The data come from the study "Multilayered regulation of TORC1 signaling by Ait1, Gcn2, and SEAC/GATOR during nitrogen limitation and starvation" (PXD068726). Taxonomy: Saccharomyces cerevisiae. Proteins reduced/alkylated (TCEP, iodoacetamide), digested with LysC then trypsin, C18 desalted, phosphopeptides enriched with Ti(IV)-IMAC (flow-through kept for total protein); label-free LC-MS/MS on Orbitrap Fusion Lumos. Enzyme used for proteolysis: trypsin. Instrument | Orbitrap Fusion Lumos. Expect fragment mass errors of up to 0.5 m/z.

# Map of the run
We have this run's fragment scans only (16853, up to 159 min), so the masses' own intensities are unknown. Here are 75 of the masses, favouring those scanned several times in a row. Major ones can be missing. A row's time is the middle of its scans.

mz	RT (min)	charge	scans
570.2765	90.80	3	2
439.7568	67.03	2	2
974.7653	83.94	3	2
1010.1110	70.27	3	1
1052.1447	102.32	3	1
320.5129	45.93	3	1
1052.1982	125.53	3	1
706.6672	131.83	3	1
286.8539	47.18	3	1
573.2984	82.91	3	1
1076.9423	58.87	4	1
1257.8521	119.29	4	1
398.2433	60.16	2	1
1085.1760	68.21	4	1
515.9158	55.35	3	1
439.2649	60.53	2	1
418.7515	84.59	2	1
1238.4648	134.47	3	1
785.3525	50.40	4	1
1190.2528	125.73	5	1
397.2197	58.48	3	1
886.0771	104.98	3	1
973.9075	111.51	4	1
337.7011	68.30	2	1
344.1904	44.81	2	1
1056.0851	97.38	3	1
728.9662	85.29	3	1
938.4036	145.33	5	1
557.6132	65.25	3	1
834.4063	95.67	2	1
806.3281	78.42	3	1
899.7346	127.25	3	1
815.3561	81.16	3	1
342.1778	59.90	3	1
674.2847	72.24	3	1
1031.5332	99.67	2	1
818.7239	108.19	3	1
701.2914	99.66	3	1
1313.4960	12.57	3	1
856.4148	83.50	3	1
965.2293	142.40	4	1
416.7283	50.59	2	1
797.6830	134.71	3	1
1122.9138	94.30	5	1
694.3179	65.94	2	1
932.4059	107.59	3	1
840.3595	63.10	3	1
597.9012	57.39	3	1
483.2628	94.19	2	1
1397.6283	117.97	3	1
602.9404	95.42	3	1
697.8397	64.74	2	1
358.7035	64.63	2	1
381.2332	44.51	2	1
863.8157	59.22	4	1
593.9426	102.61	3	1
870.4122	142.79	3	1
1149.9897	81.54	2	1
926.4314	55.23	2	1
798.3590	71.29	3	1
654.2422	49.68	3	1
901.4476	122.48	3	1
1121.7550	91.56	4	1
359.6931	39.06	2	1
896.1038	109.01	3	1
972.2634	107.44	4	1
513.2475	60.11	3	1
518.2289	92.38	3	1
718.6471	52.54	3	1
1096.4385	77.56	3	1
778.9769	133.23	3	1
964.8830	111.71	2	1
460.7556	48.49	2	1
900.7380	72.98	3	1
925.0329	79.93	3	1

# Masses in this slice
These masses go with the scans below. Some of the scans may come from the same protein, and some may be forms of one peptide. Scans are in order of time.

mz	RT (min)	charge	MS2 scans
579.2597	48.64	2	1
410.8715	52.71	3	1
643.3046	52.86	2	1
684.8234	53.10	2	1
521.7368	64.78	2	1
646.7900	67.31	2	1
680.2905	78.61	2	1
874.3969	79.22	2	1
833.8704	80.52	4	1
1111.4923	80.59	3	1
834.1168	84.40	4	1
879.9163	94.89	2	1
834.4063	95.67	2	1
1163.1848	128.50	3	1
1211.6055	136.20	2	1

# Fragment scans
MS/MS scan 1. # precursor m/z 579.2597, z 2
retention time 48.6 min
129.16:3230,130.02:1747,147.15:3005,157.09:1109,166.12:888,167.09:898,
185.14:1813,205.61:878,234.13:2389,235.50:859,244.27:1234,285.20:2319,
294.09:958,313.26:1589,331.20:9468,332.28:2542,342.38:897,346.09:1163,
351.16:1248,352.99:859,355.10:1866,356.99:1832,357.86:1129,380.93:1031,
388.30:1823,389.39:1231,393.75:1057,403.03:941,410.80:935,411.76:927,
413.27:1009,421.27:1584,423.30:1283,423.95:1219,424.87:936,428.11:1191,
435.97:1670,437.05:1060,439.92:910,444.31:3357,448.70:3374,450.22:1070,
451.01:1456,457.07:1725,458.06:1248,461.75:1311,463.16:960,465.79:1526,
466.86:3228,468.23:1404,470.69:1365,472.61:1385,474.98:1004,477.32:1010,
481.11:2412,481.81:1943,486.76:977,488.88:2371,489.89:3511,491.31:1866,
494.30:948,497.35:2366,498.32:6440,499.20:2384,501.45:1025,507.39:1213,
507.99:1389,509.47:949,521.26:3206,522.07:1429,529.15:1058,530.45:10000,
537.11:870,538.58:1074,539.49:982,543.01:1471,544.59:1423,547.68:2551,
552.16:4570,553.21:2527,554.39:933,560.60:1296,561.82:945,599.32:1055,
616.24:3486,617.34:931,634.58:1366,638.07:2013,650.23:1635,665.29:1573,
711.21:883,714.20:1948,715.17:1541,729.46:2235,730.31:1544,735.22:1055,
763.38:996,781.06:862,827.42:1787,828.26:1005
Peptide: RQS[+79.9663]M[+15.9949]DIPSK 99%
Source protein: Negative regulator of RAS-cAMP pathway (MKS1, P34072)
Identified fragments:
- 147.15: y1
- 234.13: y2
- 331.20: y3
- 444.31: y4
- 285.20: b2
- 714.20: b5
- 827.42: b6
- 616.24: b5-H3PO4
- 129.16: a1
- 530.45: p-H3PO4++
- 617.34: b5-H3PO4 isotope
- 828.26: b6 isotope

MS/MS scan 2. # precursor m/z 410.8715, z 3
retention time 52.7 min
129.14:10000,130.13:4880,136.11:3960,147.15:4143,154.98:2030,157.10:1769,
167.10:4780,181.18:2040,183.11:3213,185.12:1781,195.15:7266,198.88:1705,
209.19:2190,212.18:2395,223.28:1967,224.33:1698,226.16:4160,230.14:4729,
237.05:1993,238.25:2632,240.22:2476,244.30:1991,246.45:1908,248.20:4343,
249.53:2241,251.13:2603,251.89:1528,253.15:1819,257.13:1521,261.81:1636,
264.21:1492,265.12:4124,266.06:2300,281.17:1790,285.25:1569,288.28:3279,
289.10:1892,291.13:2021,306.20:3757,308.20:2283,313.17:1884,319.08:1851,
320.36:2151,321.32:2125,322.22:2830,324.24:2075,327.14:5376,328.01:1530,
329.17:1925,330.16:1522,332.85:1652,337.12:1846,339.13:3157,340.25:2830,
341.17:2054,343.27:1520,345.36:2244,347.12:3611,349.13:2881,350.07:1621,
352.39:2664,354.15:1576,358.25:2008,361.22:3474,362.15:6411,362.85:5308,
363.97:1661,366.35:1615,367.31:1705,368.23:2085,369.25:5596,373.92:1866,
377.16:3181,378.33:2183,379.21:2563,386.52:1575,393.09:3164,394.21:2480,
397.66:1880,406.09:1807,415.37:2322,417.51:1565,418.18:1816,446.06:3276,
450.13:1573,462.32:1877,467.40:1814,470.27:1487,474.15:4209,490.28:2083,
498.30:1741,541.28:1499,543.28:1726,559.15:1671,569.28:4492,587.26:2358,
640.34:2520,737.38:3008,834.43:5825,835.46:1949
Peptide: TQPS[+79.9663]PAAHITK 80%; alternatively T[+79.9663]QPSPAAHITK 20%
Source protein: Oligo(A)/oligo(T)-binding protein (DAT1, P13483)
Identified fragments (best match):
- 147.15: y1
- 248.20: y2
- 361.22: y3
- 498.30: y4
- 569.28: y5
- 285.25: y5++
- 640.34: y6
- 737.38: y7
- 369.25: y7++
- 230.14: b2
- 327.14: b3
- 367.31: b7++
- 129.14: y1-H2O
- 343.27: y3-H2O

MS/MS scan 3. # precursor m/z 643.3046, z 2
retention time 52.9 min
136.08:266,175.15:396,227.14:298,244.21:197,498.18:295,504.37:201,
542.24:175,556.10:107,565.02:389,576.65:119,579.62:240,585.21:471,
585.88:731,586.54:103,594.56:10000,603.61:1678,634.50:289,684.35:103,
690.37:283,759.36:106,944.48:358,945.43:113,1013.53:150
Peptide: SRGQS[+79.9663]SVSLER 80%; alternatively SRGQSS[+79.9663]VSLER 15%
Source protein: Protein ECM30 (ECM30, Q06673)
Identified fragments (best match):
- 175.15: y1
- 504.37: y4
- 603.61: y5
- 690.37: y6
- 244.21: b2
- 759.36: y7-H3PO4
- 944.48: y9-H3PO4
- 227.14: b2-NH3
- 498.18: b5-H3PO4
- 585.21: b6-H3PO4
- 684.35: b7-H3PO4
- 1013.53: b10-H3PO4
- 594.56: p-H3PO4++
- 634.50: p-H2O++
- 945.43: y9-H3PO4 isotope

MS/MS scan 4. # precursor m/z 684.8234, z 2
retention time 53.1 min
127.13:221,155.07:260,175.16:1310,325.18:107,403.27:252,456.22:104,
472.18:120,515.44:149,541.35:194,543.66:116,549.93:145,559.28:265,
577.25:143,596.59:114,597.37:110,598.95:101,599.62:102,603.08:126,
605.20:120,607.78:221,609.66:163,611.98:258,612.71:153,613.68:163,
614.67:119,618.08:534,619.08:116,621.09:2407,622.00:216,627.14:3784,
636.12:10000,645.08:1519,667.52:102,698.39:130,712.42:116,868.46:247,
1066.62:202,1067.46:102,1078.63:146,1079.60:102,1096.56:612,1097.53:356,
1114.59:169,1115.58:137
Peptide: GPSTNVRSS[+79.9663]LDR 60%; alternatively GPSTNVRS[+79.9663]SLDR 30%; alternatively GPST[+79.9663]NVRSSLDR 5%
Source protein: Phospholipid-transporting ATPase DNF1 (DNF1, P32660)
Identified fragments (best match):
- 175.16: y1
- 403.27: y3
- 155.07: b2
- 559.28: y5-H3PO4
- 868.46: b9-H3PO4
- 1096.56: b11-H3PO4
- 127.13: a2
- 636.12: p-H3PO4++
- 1097.53: b11-H3PO4 isotope

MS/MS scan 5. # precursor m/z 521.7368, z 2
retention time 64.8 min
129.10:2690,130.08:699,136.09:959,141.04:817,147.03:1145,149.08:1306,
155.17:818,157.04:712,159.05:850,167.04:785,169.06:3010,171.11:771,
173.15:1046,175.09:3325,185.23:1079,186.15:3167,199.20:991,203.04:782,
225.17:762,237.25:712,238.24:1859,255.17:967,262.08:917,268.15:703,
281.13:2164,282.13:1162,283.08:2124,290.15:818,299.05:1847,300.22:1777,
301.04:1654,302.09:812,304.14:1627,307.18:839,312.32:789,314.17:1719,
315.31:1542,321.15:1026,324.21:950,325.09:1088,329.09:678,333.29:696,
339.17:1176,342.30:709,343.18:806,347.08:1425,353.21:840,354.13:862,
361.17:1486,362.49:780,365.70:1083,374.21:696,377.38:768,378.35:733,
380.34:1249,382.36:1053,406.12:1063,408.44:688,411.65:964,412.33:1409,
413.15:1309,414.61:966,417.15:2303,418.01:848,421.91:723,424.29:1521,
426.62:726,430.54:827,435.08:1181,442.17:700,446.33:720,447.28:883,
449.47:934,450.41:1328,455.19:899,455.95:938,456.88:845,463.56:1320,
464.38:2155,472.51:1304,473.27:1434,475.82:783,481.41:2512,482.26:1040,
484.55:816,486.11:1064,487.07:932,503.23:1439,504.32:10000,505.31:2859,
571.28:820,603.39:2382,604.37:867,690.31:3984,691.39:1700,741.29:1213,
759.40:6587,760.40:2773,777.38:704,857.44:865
Peptide: GQS[+79.9663]SVSLER 95%
Source protein: Protein ECM30 (ECM30, Q06673)
Identified fragments:
- 175.09: y1
- 304.14: y2
- 417.15: y3
- 504.32: y4
- 603.39: y5
- 690.31: y6
- 857.44: y7
- 186.15: b2
- 353.21: b3
- 157.04: y1-H2O
- 759.40: y7-H3PO4
- 169.06: b2-NH3
- 255.17: b3-H3PO4
- 342.30: b4-H3PO4
- 325.09: a3
- 418.01: y3 isotope
- 505.31: y4 isotope
- 604.37: y5 isotope
- 691.39: y6 isotope
- 760.40: y7-H3PO4 isotope

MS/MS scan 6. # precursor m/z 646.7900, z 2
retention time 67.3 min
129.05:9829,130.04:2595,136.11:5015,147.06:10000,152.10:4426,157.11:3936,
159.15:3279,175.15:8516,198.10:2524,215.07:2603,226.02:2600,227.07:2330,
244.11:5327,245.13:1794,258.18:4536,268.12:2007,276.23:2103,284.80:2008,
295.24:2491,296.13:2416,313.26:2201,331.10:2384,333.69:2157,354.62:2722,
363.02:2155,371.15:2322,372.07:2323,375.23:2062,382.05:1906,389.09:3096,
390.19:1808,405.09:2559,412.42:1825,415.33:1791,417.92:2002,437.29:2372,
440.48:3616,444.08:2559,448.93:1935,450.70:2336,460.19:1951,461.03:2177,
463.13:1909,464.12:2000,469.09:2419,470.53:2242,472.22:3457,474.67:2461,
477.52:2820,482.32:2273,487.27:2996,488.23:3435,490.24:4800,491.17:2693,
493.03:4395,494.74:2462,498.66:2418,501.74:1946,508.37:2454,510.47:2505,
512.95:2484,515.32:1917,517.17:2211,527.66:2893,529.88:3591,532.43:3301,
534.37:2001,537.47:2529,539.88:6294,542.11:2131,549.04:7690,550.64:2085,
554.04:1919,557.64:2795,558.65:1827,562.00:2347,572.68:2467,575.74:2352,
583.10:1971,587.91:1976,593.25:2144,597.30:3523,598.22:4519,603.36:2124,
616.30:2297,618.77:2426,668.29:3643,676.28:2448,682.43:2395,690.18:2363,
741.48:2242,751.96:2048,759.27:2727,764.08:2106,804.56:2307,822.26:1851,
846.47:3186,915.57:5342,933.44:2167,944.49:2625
Peptide: SSSSSS[+79.9663]SITLEK 75%; alternatively SSSSSSS[+79.9663]ITLEK 20%
Source protein: Protein ECM30 (ECM30, Q06673)
Identified fragments (best match):
- 276.23: y2
- 389.09: y3
- 490.24: y4
- 603.36: y5
- 944.49: y8
- 175.15: b2
- 129.05: y1-H2O
- 759.27: y7-H3PO4
- 846.47: y8-H3PO4
- 933.44: y9-H3PO4
- 157.11: b2-H2O
- 244.11: b3-H2O
- 331.10: b4-H2O
- 147.06: y1 or a2
- 690.18: b7 or y6
- 598.22: p-H3PO4++

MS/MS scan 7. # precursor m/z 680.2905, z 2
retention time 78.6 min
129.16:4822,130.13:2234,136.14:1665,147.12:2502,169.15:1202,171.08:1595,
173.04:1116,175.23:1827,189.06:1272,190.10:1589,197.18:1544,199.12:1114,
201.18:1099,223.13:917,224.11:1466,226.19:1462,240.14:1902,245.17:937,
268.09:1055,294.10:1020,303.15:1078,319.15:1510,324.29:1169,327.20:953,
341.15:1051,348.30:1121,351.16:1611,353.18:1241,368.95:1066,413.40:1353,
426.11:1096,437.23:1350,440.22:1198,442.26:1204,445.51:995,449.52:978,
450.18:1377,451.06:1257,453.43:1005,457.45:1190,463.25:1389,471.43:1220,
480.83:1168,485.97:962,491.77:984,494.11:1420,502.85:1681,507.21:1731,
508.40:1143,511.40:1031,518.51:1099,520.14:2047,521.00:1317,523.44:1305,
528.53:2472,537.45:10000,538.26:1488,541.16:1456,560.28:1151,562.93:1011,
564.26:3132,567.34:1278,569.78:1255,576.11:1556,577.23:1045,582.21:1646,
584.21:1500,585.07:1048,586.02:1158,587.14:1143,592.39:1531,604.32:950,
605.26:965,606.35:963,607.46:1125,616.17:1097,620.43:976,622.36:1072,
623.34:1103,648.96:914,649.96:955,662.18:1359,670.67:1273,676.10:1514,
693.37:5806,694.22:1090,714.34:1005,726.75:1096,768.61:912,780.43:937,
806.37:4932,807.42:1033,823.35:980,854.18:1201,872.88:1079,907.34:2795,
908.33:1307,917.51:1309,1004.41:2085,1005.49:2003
Peptide: STS[+79.9663]PTLENMGSR 98%
Source protein: Negative regulator of RAS-cAMP pathway (MKS1, P34072)
Identified fragments:
- 175.23: y1
- 319.15: y3
- 450.18: y4
- 564.26: y5
- 693.37: y6
- 806.37: y7
- 907.34: y8
- 1004.41: y9
- 189.06: b2
- 537.45: y10-H3PO4++
- 171.08: b2-H2O
- 694.22: y6 isotope
- 807.42: y7 isotope
- 908.33: y8 isotope

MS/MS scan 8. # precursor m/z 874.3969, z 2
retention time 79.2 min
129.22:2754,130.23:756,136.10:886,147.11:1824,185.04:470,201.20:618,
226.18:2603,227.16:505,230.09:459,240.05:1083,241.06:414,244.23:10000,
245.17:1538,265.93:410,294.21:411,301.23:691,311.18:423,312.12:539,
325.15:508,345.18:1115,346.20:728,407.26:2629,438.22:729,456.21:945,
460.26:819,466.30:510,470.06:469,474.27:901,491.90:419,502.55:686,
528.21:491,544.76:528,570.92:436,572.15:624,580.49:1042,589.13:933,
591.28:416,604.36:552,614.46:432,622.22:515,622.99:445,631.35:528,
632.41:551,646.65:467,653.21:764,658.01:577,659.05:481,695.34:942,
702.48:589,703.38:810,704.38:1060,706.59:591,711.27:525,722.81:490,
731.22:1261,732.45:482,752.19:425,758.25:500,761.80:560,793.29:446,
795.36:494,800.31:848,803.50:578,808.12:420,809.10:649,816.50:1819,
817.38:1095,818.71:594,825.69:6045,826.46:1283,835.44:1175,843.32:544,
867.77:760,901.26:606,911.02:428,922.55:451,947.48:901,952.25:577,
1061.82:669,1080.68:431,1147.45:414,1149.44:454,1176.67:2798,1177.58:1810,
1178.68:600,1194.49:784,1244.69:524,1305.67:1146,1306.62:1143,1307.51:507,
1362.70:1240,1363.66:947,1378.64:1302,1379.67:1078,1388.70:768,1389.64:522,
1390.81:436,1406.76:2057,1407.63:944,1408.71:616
Peptide: YSRPQVS[+79.9663]FNDETPK 98%
Source protein: Phospholipid-transporting ATPase DNF1 (DNF1, P32660)
Identified fragments:
- 147.11: y1
- 244.23: y2
- 345.18: y3
- 474.27: y4
- 589.13: y5
- 407.26: b3
- 632.41: b5
- 731.22: b6
- 580.49: b9++
- 129.22: y1-H2O
- 226.18: y2-H2O
- 456.21: y4-H2O
- 460.26: y8-H3PO4++
- 800.31: b7-H3PO4
- 947.48: b8-H3PO4
- 1176.67: b10-H3PO4
- 1305.67: b11-H3PO4
- 1406.76: b12-H3PO4
- 604.36: a5
- 703.38: y6 or a6
- 825.69: p-H3PO4++
- 1177.58: b10-H3PO4 isotope
- 1306.62: b11-H3PO4 isotope
- 1407.63: b12-H3PO4 isotope

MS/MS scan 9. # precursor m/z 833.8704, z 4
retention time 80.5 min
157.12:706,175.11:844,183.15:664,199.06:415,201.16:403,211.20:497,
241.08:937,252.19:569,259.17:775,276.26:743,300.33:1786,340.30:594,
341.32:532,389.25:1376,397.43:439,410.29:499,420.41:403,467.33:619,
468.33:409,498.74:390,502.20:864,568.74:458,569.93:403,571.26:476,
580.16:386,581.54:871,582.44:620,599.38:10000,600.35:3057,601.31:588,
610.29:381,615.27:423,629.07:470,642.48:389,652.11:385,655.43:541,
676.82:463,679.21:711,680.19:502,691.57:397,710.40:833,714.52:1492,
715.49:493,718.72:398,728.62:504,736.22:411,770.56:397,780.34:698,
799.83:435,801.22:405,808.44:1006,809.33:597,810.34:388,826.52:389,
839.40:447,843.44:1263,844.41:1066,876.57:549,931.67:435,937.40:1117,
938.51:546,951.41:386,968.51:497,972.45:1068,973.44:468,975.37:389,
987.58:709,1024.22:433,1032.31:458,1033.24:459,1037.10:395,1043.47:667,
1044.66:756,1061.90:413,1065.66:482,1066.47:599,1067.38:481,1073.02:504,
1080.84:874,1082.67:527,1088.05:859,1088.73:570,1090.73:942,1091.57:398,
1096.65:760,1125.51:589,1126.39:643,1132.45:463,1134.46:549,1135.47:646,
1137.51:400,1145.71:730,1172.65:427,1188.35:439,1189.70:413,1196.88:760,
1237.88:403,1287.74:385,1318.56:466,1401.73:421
Peptide: AIRS[+79.9663]GNEEESGNEQVNHNDEAEEDPLLTR 99%
Source protein: Palmitoyltransferase AKR1 (AKR1, P39010)
Identified fragments:
- 175.11: y1
- 276.26: y2
- 389.25: y3
- 502.20: y4
- 599.38: y5
- 300.33: y5++
- 714.52: y6
- 843.44: y7
- 972.45: y8
- 1043.47: y9
- 1172.65: y10
- 1287.74: y11
- 1401.73: y12
- 876.57: y15++
- 1090.73: y19++
- 1088.05: y28+++
- 679.21: b6
- 808.44: b7
- 937.40: b8
- 1066.47: b9
- 1080.84: b19++
- 259.17: y2-NH3
- 410.29: b4-H3PO4
- 467.33: b5-H3PO4
- 710.40: b7-H3PO4
- 839.40: b8-H3PO4
- 968.51: b9-H3PO4
- 1135.47: b10-H2O
- 1096.65: b20-H3PO4++
- 600.35: y5 isotope
- 715.49: y6 isotope
- 809.33: b7 isotope
- 938.51: b8 isotope
- 973.44: y8 isotope
- 1067.38: b9 isotope

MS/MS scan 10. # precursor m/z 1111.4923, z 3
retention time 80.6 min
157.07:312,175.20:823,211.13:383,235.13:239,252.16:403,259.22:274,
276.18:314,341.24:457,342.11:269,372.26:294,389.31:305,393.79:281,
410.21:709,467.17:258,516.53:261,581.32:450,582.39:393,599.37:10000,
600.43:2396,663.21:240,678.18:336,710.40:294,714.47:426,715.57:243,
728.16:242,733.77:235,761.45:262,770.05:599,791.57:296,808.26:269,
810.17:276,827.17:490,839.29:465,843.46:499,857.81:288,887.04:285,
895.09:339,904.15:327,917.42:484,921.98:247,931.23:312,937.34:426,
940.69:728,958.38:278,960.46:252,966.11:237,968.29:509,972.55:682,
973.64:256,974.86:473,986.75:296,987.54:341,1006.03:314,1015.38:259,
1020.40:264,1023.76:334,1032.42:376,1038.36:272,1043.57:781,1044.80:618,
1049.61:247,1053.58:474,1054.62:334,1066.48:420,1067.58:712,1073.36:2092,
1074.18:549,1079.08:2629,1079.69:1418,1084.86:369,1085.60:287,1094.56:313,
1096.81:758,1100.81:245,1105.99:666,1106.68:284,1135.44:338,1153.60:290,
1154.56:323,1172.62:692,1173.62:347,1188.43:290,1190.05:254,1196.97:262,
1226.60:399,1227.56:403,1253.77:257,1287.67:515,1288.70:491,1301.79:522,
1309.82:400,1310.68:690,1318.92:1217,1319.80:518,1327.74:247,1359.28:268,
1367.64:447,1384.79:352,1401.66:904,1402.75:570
Same neutral mass as scan 9, at another charge and at about the same time. The peaks in common include that scan's y5, y6, y7, y8, y9, y10, y11 and y12.
Peptide: AIRS[+79.9663]GNEEESGNEQVNHNDEAEEDPLLTR 99%
Source protein: Palmitoyltransferase AKR1 (AKR1, P39010)
Identified fragments:
- 175.20: y1
- 276.18: y2
- 389.31: y3
- 599.37: y5
- 714.47: y6
- 843.46: y7
- 972.55: y8
- 1043.57: y9
- 1172.62: y10
- 1287.67: y11
- 1401.66: y12
- 1327.74: y23++
- 341.24: b3
- 937.34: b8
- 1066.48: b9
- 259.22: y2-NH3
- 372.26: y3-NH3
- 1154.56: y10-H2O
- 410.21: b4-H3PO4
- 710.40: b7-H3PO4
- 1135.44: b10-H2O
- 1226.60: b12-H3PO4
- 917.42: b17-H3PO4++
- 1318.92: b24-H3PO4++ or y23-H2O++
- 1079.08: p-H3PO4+++
- 600.43: y5 isotope
- 715.57: y6 isotope
- 973.64: y8 isotope
- 1173.62: y10 isotope
- 1288.70: y11 isotope
- 1402.75: y12 isotope

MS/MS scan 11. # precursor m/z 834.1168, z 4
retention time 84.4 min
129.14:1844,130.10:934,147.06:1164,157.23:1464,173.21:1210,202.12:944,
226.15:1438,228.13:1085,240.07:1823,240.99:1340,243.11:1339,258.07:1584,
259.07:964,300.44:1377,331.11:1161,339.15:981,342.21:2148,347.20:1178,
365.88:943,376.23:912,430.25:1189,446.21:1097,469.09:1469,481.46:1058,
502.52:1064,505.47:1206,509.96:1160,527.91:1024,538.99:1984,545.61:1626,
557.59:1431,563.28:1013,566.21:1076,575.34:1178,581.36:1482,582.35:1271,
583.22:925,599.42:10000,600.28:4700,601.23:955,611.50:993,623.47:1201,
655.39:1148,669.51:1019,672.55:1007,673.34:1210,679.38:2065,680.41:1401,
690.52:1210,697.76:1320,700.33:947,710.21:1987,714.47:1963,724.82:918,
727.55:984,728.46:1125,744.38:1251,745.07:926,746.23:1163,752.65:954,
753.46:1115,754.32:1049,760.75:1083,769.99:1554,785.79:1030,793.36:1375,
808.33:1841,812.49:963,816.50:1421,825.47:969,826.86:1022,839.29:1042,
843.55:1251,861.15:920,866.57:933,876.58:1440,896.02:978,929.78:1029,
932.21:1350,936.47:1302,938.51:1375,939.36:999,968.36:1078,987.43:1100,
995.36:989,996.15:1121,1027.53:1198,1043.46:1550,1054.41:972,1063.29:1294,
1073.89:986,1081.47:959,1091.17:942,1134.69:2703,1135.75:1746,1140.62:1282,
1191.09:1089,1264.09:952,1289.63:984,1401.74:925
Peptide: AIRSGN[+0.9840]EEES[+79.9663]GNEQVNHNDEAEEDPLLTR 45%; alternatively AIRSGNEEES[+79.9663]GN[+0.9840]EQVNHNDEAEEDPLLTR 25%; alternatively AIRS[+79.9663]GNEEESGNEQVNHNDEAEEDPLLTR via the M+1 peak 10%; alternatively AIRSGNEEES[+79.9663]GNEQ[+0.9840]VNHNDEAEEDPLLTR 5%
Source protein: Palmitoyltransferase AKR1 (AKR1, P39010)
Identified fragments (best match):
- 502.52: y4
- 599.42: y5
- 714.47: y6
- 843.55: y7
- 1043.46: y9
- 1401.74: y12
- 826.86: y14++
- 876.58: y15++
- 987.43: b9
- 581.36: y5-H2O
- 157.23: a2 or y1-H2O
- 1081.47: b19++ or y19-H2O++

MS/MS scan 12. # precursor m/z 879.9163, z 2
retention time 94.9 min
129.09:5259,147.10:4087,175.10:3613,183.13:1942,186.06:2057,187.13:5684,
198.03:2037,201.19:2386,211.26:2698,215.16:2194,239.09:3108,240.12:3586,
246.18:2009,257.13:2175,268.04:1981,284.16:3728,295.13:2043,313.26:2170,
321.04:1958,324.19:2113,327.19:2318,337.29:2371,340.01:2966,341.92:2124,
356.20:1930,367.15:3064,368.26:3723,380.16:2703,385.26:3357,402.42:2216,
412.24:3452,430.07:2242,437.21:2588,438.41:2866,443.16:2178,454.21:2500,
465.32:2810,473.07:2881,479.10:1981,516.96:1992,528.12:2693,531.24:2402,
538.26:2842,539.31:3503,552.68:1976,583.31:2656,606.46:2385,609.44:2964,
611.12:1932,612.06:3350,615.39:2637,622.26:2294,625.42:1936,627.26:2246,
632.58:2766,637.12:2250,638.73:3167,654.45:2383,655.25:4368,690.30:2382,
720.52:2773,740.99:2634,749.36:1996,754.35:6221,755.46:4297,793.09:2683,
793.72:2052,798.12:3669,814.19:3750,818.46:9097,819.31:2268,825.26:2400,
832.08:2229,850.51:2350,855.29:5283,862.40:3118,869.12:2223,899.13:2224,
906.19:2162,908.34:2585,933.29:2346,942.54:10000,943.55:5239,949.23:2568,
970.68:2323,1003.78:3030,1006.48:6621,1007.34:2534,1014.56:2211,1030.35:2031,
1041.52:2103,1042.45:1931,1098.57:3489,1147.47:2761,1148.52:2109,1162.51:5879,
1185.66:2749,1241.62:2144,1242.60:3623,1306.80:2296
Peptide: TIS[+79.9663]AGSGVSTPTM[+15.9949]ALNR 70%; alternatively T[+79.9663]ISAGSGVSTPTM[+15.9949]ALNR 15%; alternatively TISAGS[+79.9663]GVSTPTM[+15.9949]ALNR 10%
Source protein: Protein ECM30 (ECM30, Q06673)
Identified fragments (best match):
- 175.10: y1
- 402.42: y3
- 818.46: y7
- 1006.48: y9
- 1162.51: y11
- 625.42: y12++
- 1306.80: y13
- 215.16: b2
- 284.16: b3-H3PO4
- 412.24: b5-H3PO4
- 655.25: b8-H3PO4
- 1041.52: b12-H3PO4
- 187.13: a2
- 819.31: y7 isotope
- 1007.34: y9 isotope

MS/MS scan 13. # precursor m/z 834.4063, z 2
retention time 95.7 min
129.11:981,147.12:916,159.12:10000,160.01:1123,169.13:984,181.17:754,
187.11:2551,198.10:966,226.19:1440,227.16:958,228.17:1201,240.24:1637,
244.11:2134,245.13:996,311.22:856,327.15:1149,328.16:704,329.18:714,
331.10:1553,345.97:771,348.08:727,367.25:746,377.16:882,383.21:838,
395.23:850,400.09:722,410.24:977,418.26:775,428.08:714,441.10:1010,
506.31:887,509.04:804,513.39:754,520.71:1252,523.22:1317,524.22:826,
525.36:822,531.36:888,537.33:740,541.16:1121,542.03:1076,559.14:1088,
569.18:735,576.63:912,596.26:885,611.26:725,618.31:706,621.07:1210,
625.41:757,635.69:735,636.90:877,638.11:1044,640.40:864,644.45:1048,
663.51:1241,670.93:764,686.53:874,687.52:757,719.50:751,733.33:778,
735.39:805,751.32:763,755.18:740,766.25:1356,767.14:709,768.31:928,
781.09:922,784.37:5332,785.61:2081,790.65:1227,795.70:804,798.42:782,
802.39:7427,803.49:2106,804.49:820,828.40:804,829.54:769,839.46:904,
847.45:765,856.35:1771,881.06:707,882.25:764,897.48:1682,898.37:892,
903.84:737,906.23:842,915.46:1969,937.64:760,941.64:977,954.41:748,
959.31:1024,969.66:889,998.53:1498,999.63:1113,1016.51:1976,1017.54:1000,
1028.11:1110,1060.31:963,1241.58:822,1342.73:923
Peptide: INT[+79.9663]NETLPSSLSSPK 85%; alternatively INTNET[+79.9663]LPSSLSSPK 10%
Source protein: Serine/threonine-protein kinase YPK2/YKR2 (YPK2, P18961)
Identified fragments (best match):
- 147.12: y1
- 244.11: y2
- 331.10: y3
- 418.26: y4
- 531.36: y5
- 618.31: y6
- 802.39: y8
- 915.46: y9
- 1016.51: y10
- 228.17: b2
- 523.22: b4
- 129.11: y1-H2O
- 226.19: y2-H2O
- 400.09: y4-H2O
- 513.39: y5-H2O
- 784.37: y8-H2O
- 897.48: y9-H2O
- 998.53: y10-H2O
- 1241.58: y12-H2O
- 1342.73: y13-H3PO4
- 768.31: b7-H3PO4
- 803.49: y8 isotope
- 898.37: y9-H2O isotope
- 999.63: y10-H2O isotope
- 1017.54: y10 isotope

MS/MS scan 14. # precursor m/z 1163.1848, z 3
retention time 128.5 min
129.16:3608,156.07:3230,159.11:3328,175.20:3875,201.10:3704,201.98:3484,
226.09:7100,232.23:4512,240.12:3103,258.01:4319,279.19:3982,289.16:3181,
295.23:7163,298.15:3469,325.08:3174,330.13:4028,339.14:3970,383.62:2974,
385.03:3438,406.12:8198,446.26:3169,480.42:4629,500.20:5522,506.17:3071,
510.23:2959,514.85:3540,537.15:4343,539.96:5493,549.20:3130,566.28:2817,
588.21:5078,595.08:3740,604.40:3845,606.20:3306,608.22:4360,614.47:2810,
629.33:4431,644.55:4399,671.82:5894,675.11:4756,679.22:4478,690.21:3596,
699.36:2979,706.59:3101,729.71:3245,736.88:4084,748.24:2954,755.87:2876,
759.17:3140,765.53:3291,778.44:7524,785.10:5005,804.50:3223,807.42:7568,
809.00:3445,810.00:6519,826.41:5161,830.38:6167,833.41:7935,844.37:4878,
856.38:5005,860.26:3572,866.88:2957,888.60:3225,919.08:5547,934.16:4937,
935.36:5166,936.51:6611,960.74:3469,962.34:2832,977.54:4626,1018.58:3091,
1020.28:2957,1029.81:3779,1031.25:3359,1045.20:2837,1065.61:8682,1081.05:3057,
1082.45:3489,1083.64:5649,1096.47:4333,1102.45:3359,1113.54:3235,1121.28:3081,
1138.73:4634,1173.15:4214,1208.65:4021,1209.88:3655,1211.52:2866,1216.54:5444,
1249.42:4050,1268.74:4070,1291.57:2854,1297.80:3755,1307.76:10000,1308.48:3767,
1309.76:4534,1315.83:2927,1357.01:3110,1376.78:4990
Peptide: QETWM[+15.9949]TS[+79.9663]PKETQDLLQS[+79.9663]PQFQQAQTFGR via the M+1 peak 30%; alternatively QET[+79.9663]WM[+15.9949]TS[+79.9663]PKETQDLLQSPQFQQAQTFGR via the M+1 peak 20%; alternatively QET[+79.9663]WM[+15.9949]TSPKETQDLLQS[+79.9663]PQFQQAQTFGR via the M+1 peak 15%; alternatively QETWM[+15.9949]TS[+79.9663]PKET[+79.9663]QDLLQSPQFQQAQTFGR via the M+1 peak 10%
Source protein: Phospholipid-transporting ATPase DNF1 (DNF1, P32660), if the peptide is right
Identified fragments (best match):
- 175.20: y1
- 232.23: y2
- 480.42: y4
- 608.22: y5
- 679.22: y6
- 807.42: y7
- 935.36: y8
- 1082.45: y9
- 1307.76: y11
- 258.01: b2
- 1216.54: b10-H3PO4
- 699.36: b11-H2O++
- 1291.57: b21-H3PO4++
- 159.11: Imm-W

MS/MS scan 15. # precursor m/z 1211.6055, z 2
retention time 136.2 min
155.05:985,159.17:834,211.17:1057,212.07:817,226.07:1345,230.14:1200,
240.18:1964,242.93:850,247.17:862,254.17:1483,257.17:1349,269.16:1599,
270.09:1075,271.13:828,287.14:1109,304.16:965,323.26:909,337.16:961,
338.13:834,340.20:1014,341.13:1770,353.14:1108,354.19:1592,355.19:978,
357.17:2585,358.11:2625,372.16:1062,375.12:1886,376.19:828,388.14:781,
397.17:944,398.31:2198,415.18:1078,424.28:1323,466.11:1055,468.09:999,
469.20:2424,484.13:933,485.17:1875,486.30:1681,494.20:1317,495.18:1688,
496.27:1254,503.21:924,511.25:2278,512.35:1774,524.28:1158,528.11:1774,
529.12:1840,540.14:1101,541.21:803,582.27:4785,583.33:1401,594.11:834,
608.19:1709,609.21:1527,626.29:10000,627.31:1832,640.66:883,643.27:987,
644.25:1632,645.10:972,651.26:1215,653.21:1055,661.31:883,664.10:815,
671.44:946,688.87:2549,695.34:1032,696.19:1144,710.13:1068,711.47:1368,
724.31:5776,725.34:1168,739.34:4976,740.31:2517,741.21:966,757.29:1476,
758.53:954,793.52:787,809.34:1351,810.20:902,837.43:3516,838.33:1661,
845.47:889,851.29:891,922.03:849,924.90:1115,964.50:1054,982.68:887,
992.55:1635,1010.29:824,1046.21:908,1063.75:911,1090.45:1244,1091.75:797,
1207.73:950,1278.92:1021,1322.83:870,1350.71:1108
Peptide: ARTS[+79.9663]LDLPGVTNAASLIGTQQNN via the M+1 peak 60%; alternatively ART[+79.9663]SLDLPGVTNAASLIGTQQNN via the M+1 peak 40%
Source protein: Phospholipid-transporting ATPase DNF1 (DNF1, P32660)
Identified fragments (best match):
- 247.17: y2
- 375.12: y3
- 503.21: y4
- 661.31: y6
- 724.31: b6
- 837.43: b7
- 1090.45: b10
- 357.17: y3-H2O
- 358.11: y3-NH3
- 485.17: y4-H2O
- 643.27: y6-H2O
- 211.17: b2-NH3
- 398.31: b4-H3PO4
- 511.25: b5-H3PO4
- 626.29: b6-H3PO4
- 739.34: b7-H3PO4
- 992.55: b10-H3PO4
- 1207.73: b12-H3PO4
- 809.34: a7
- 627.31: b6-H3PO4 isotope
- 725.34: b6 isotope
- 740.31: b7-H3PO4 isotope
- 838.33: b7 isotope

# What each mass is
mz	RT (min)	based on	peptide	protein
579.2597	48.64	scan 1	RQS[+79.9663]M[+15.9949]DIPSK	MKS1
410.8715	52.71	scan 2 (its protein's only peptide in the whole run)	TQPS[+79.9663]PAAHITK (site uncertain)	DAT1 (rests on one peptide)
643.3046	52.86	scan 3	SRGQS[+79.9663]SVSLER (site uncertain)	ECM30
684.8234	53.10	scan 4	GPSTNVRSS[+79.9663]LDR (site uncertain)	DNF1
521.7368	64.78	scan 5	GQS[+79.9663]SVSLER	ECM30
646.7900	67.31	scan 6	SSSSSS[+79.9663]SITLEK (site uncertain)	ECM30
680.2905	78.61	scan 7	STS[+79.9663]PTLENMGSR	MKS1
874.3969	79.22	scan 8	YSRPQVS[+79.9663]FNDETPK	DNF1
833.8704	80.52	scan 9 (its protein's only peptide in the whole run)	AIRS[+79.9663]GNEEESGNEQVNHNDEAEEDPLLTR	AKR1 (rests on one peptide)
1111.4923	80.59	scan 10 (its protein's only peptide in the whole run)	AIRS[+79.9663]GNEEESGNEQVNHNDEAEEDPLLTR	AKR1 (rests on one peptide)
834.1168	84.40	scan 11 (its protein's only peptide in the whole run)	AIRSGN[+0.9840]EEES[+79.9663]GNEQVNHNDEAEEDPLLTR (modification uncertain)	AKR1 (rests on one peptide)
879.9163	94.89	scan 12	TIS[+79.9663]AGSGVSTPTM[+15.9949]ALNR (site uncertain)	ECM30
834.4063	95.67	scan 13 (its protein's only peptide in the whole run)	INT[+79.9663]NETLPSSLSSPK (site uncertain)	YPK2 (rests on one peptide)
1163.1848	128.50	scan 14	QETWM[+15.9949]TS[+79.9663]PKETQDLLQS[+79.9663]PQFQQAQTFGR via the M+1 peak (only a guess)	DNF1, if the peptide is right
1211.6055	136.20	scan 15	ARTS[+79.9663]LDLPGVTNAASLIGTQQNN via the M+1 peak (site uncertain)	DNF1

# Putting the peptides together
- Scans 1 and 7: 2 peptides of Negative regulator of RAS-cAMP pathway (MKS1, P34072). These scans cover residues 237-248 and 516-524 of its 584 residues.
- Scans 3, 5, 6 and 12: 4 peptides of Protein ECM30 (ECM30, Q06673). These scans cover residues 1049-1076 and 1103-1114 of its 1274 residues.
- Scans 4, 8 and 15: 3 peptides of Phospholipid-transporting ATPase DNF1 (DNF1, P32660). These scans cover residues 47-60, 1518-1529 and 1549-1571 of its 1571 residues. Scan 14 may belong here too.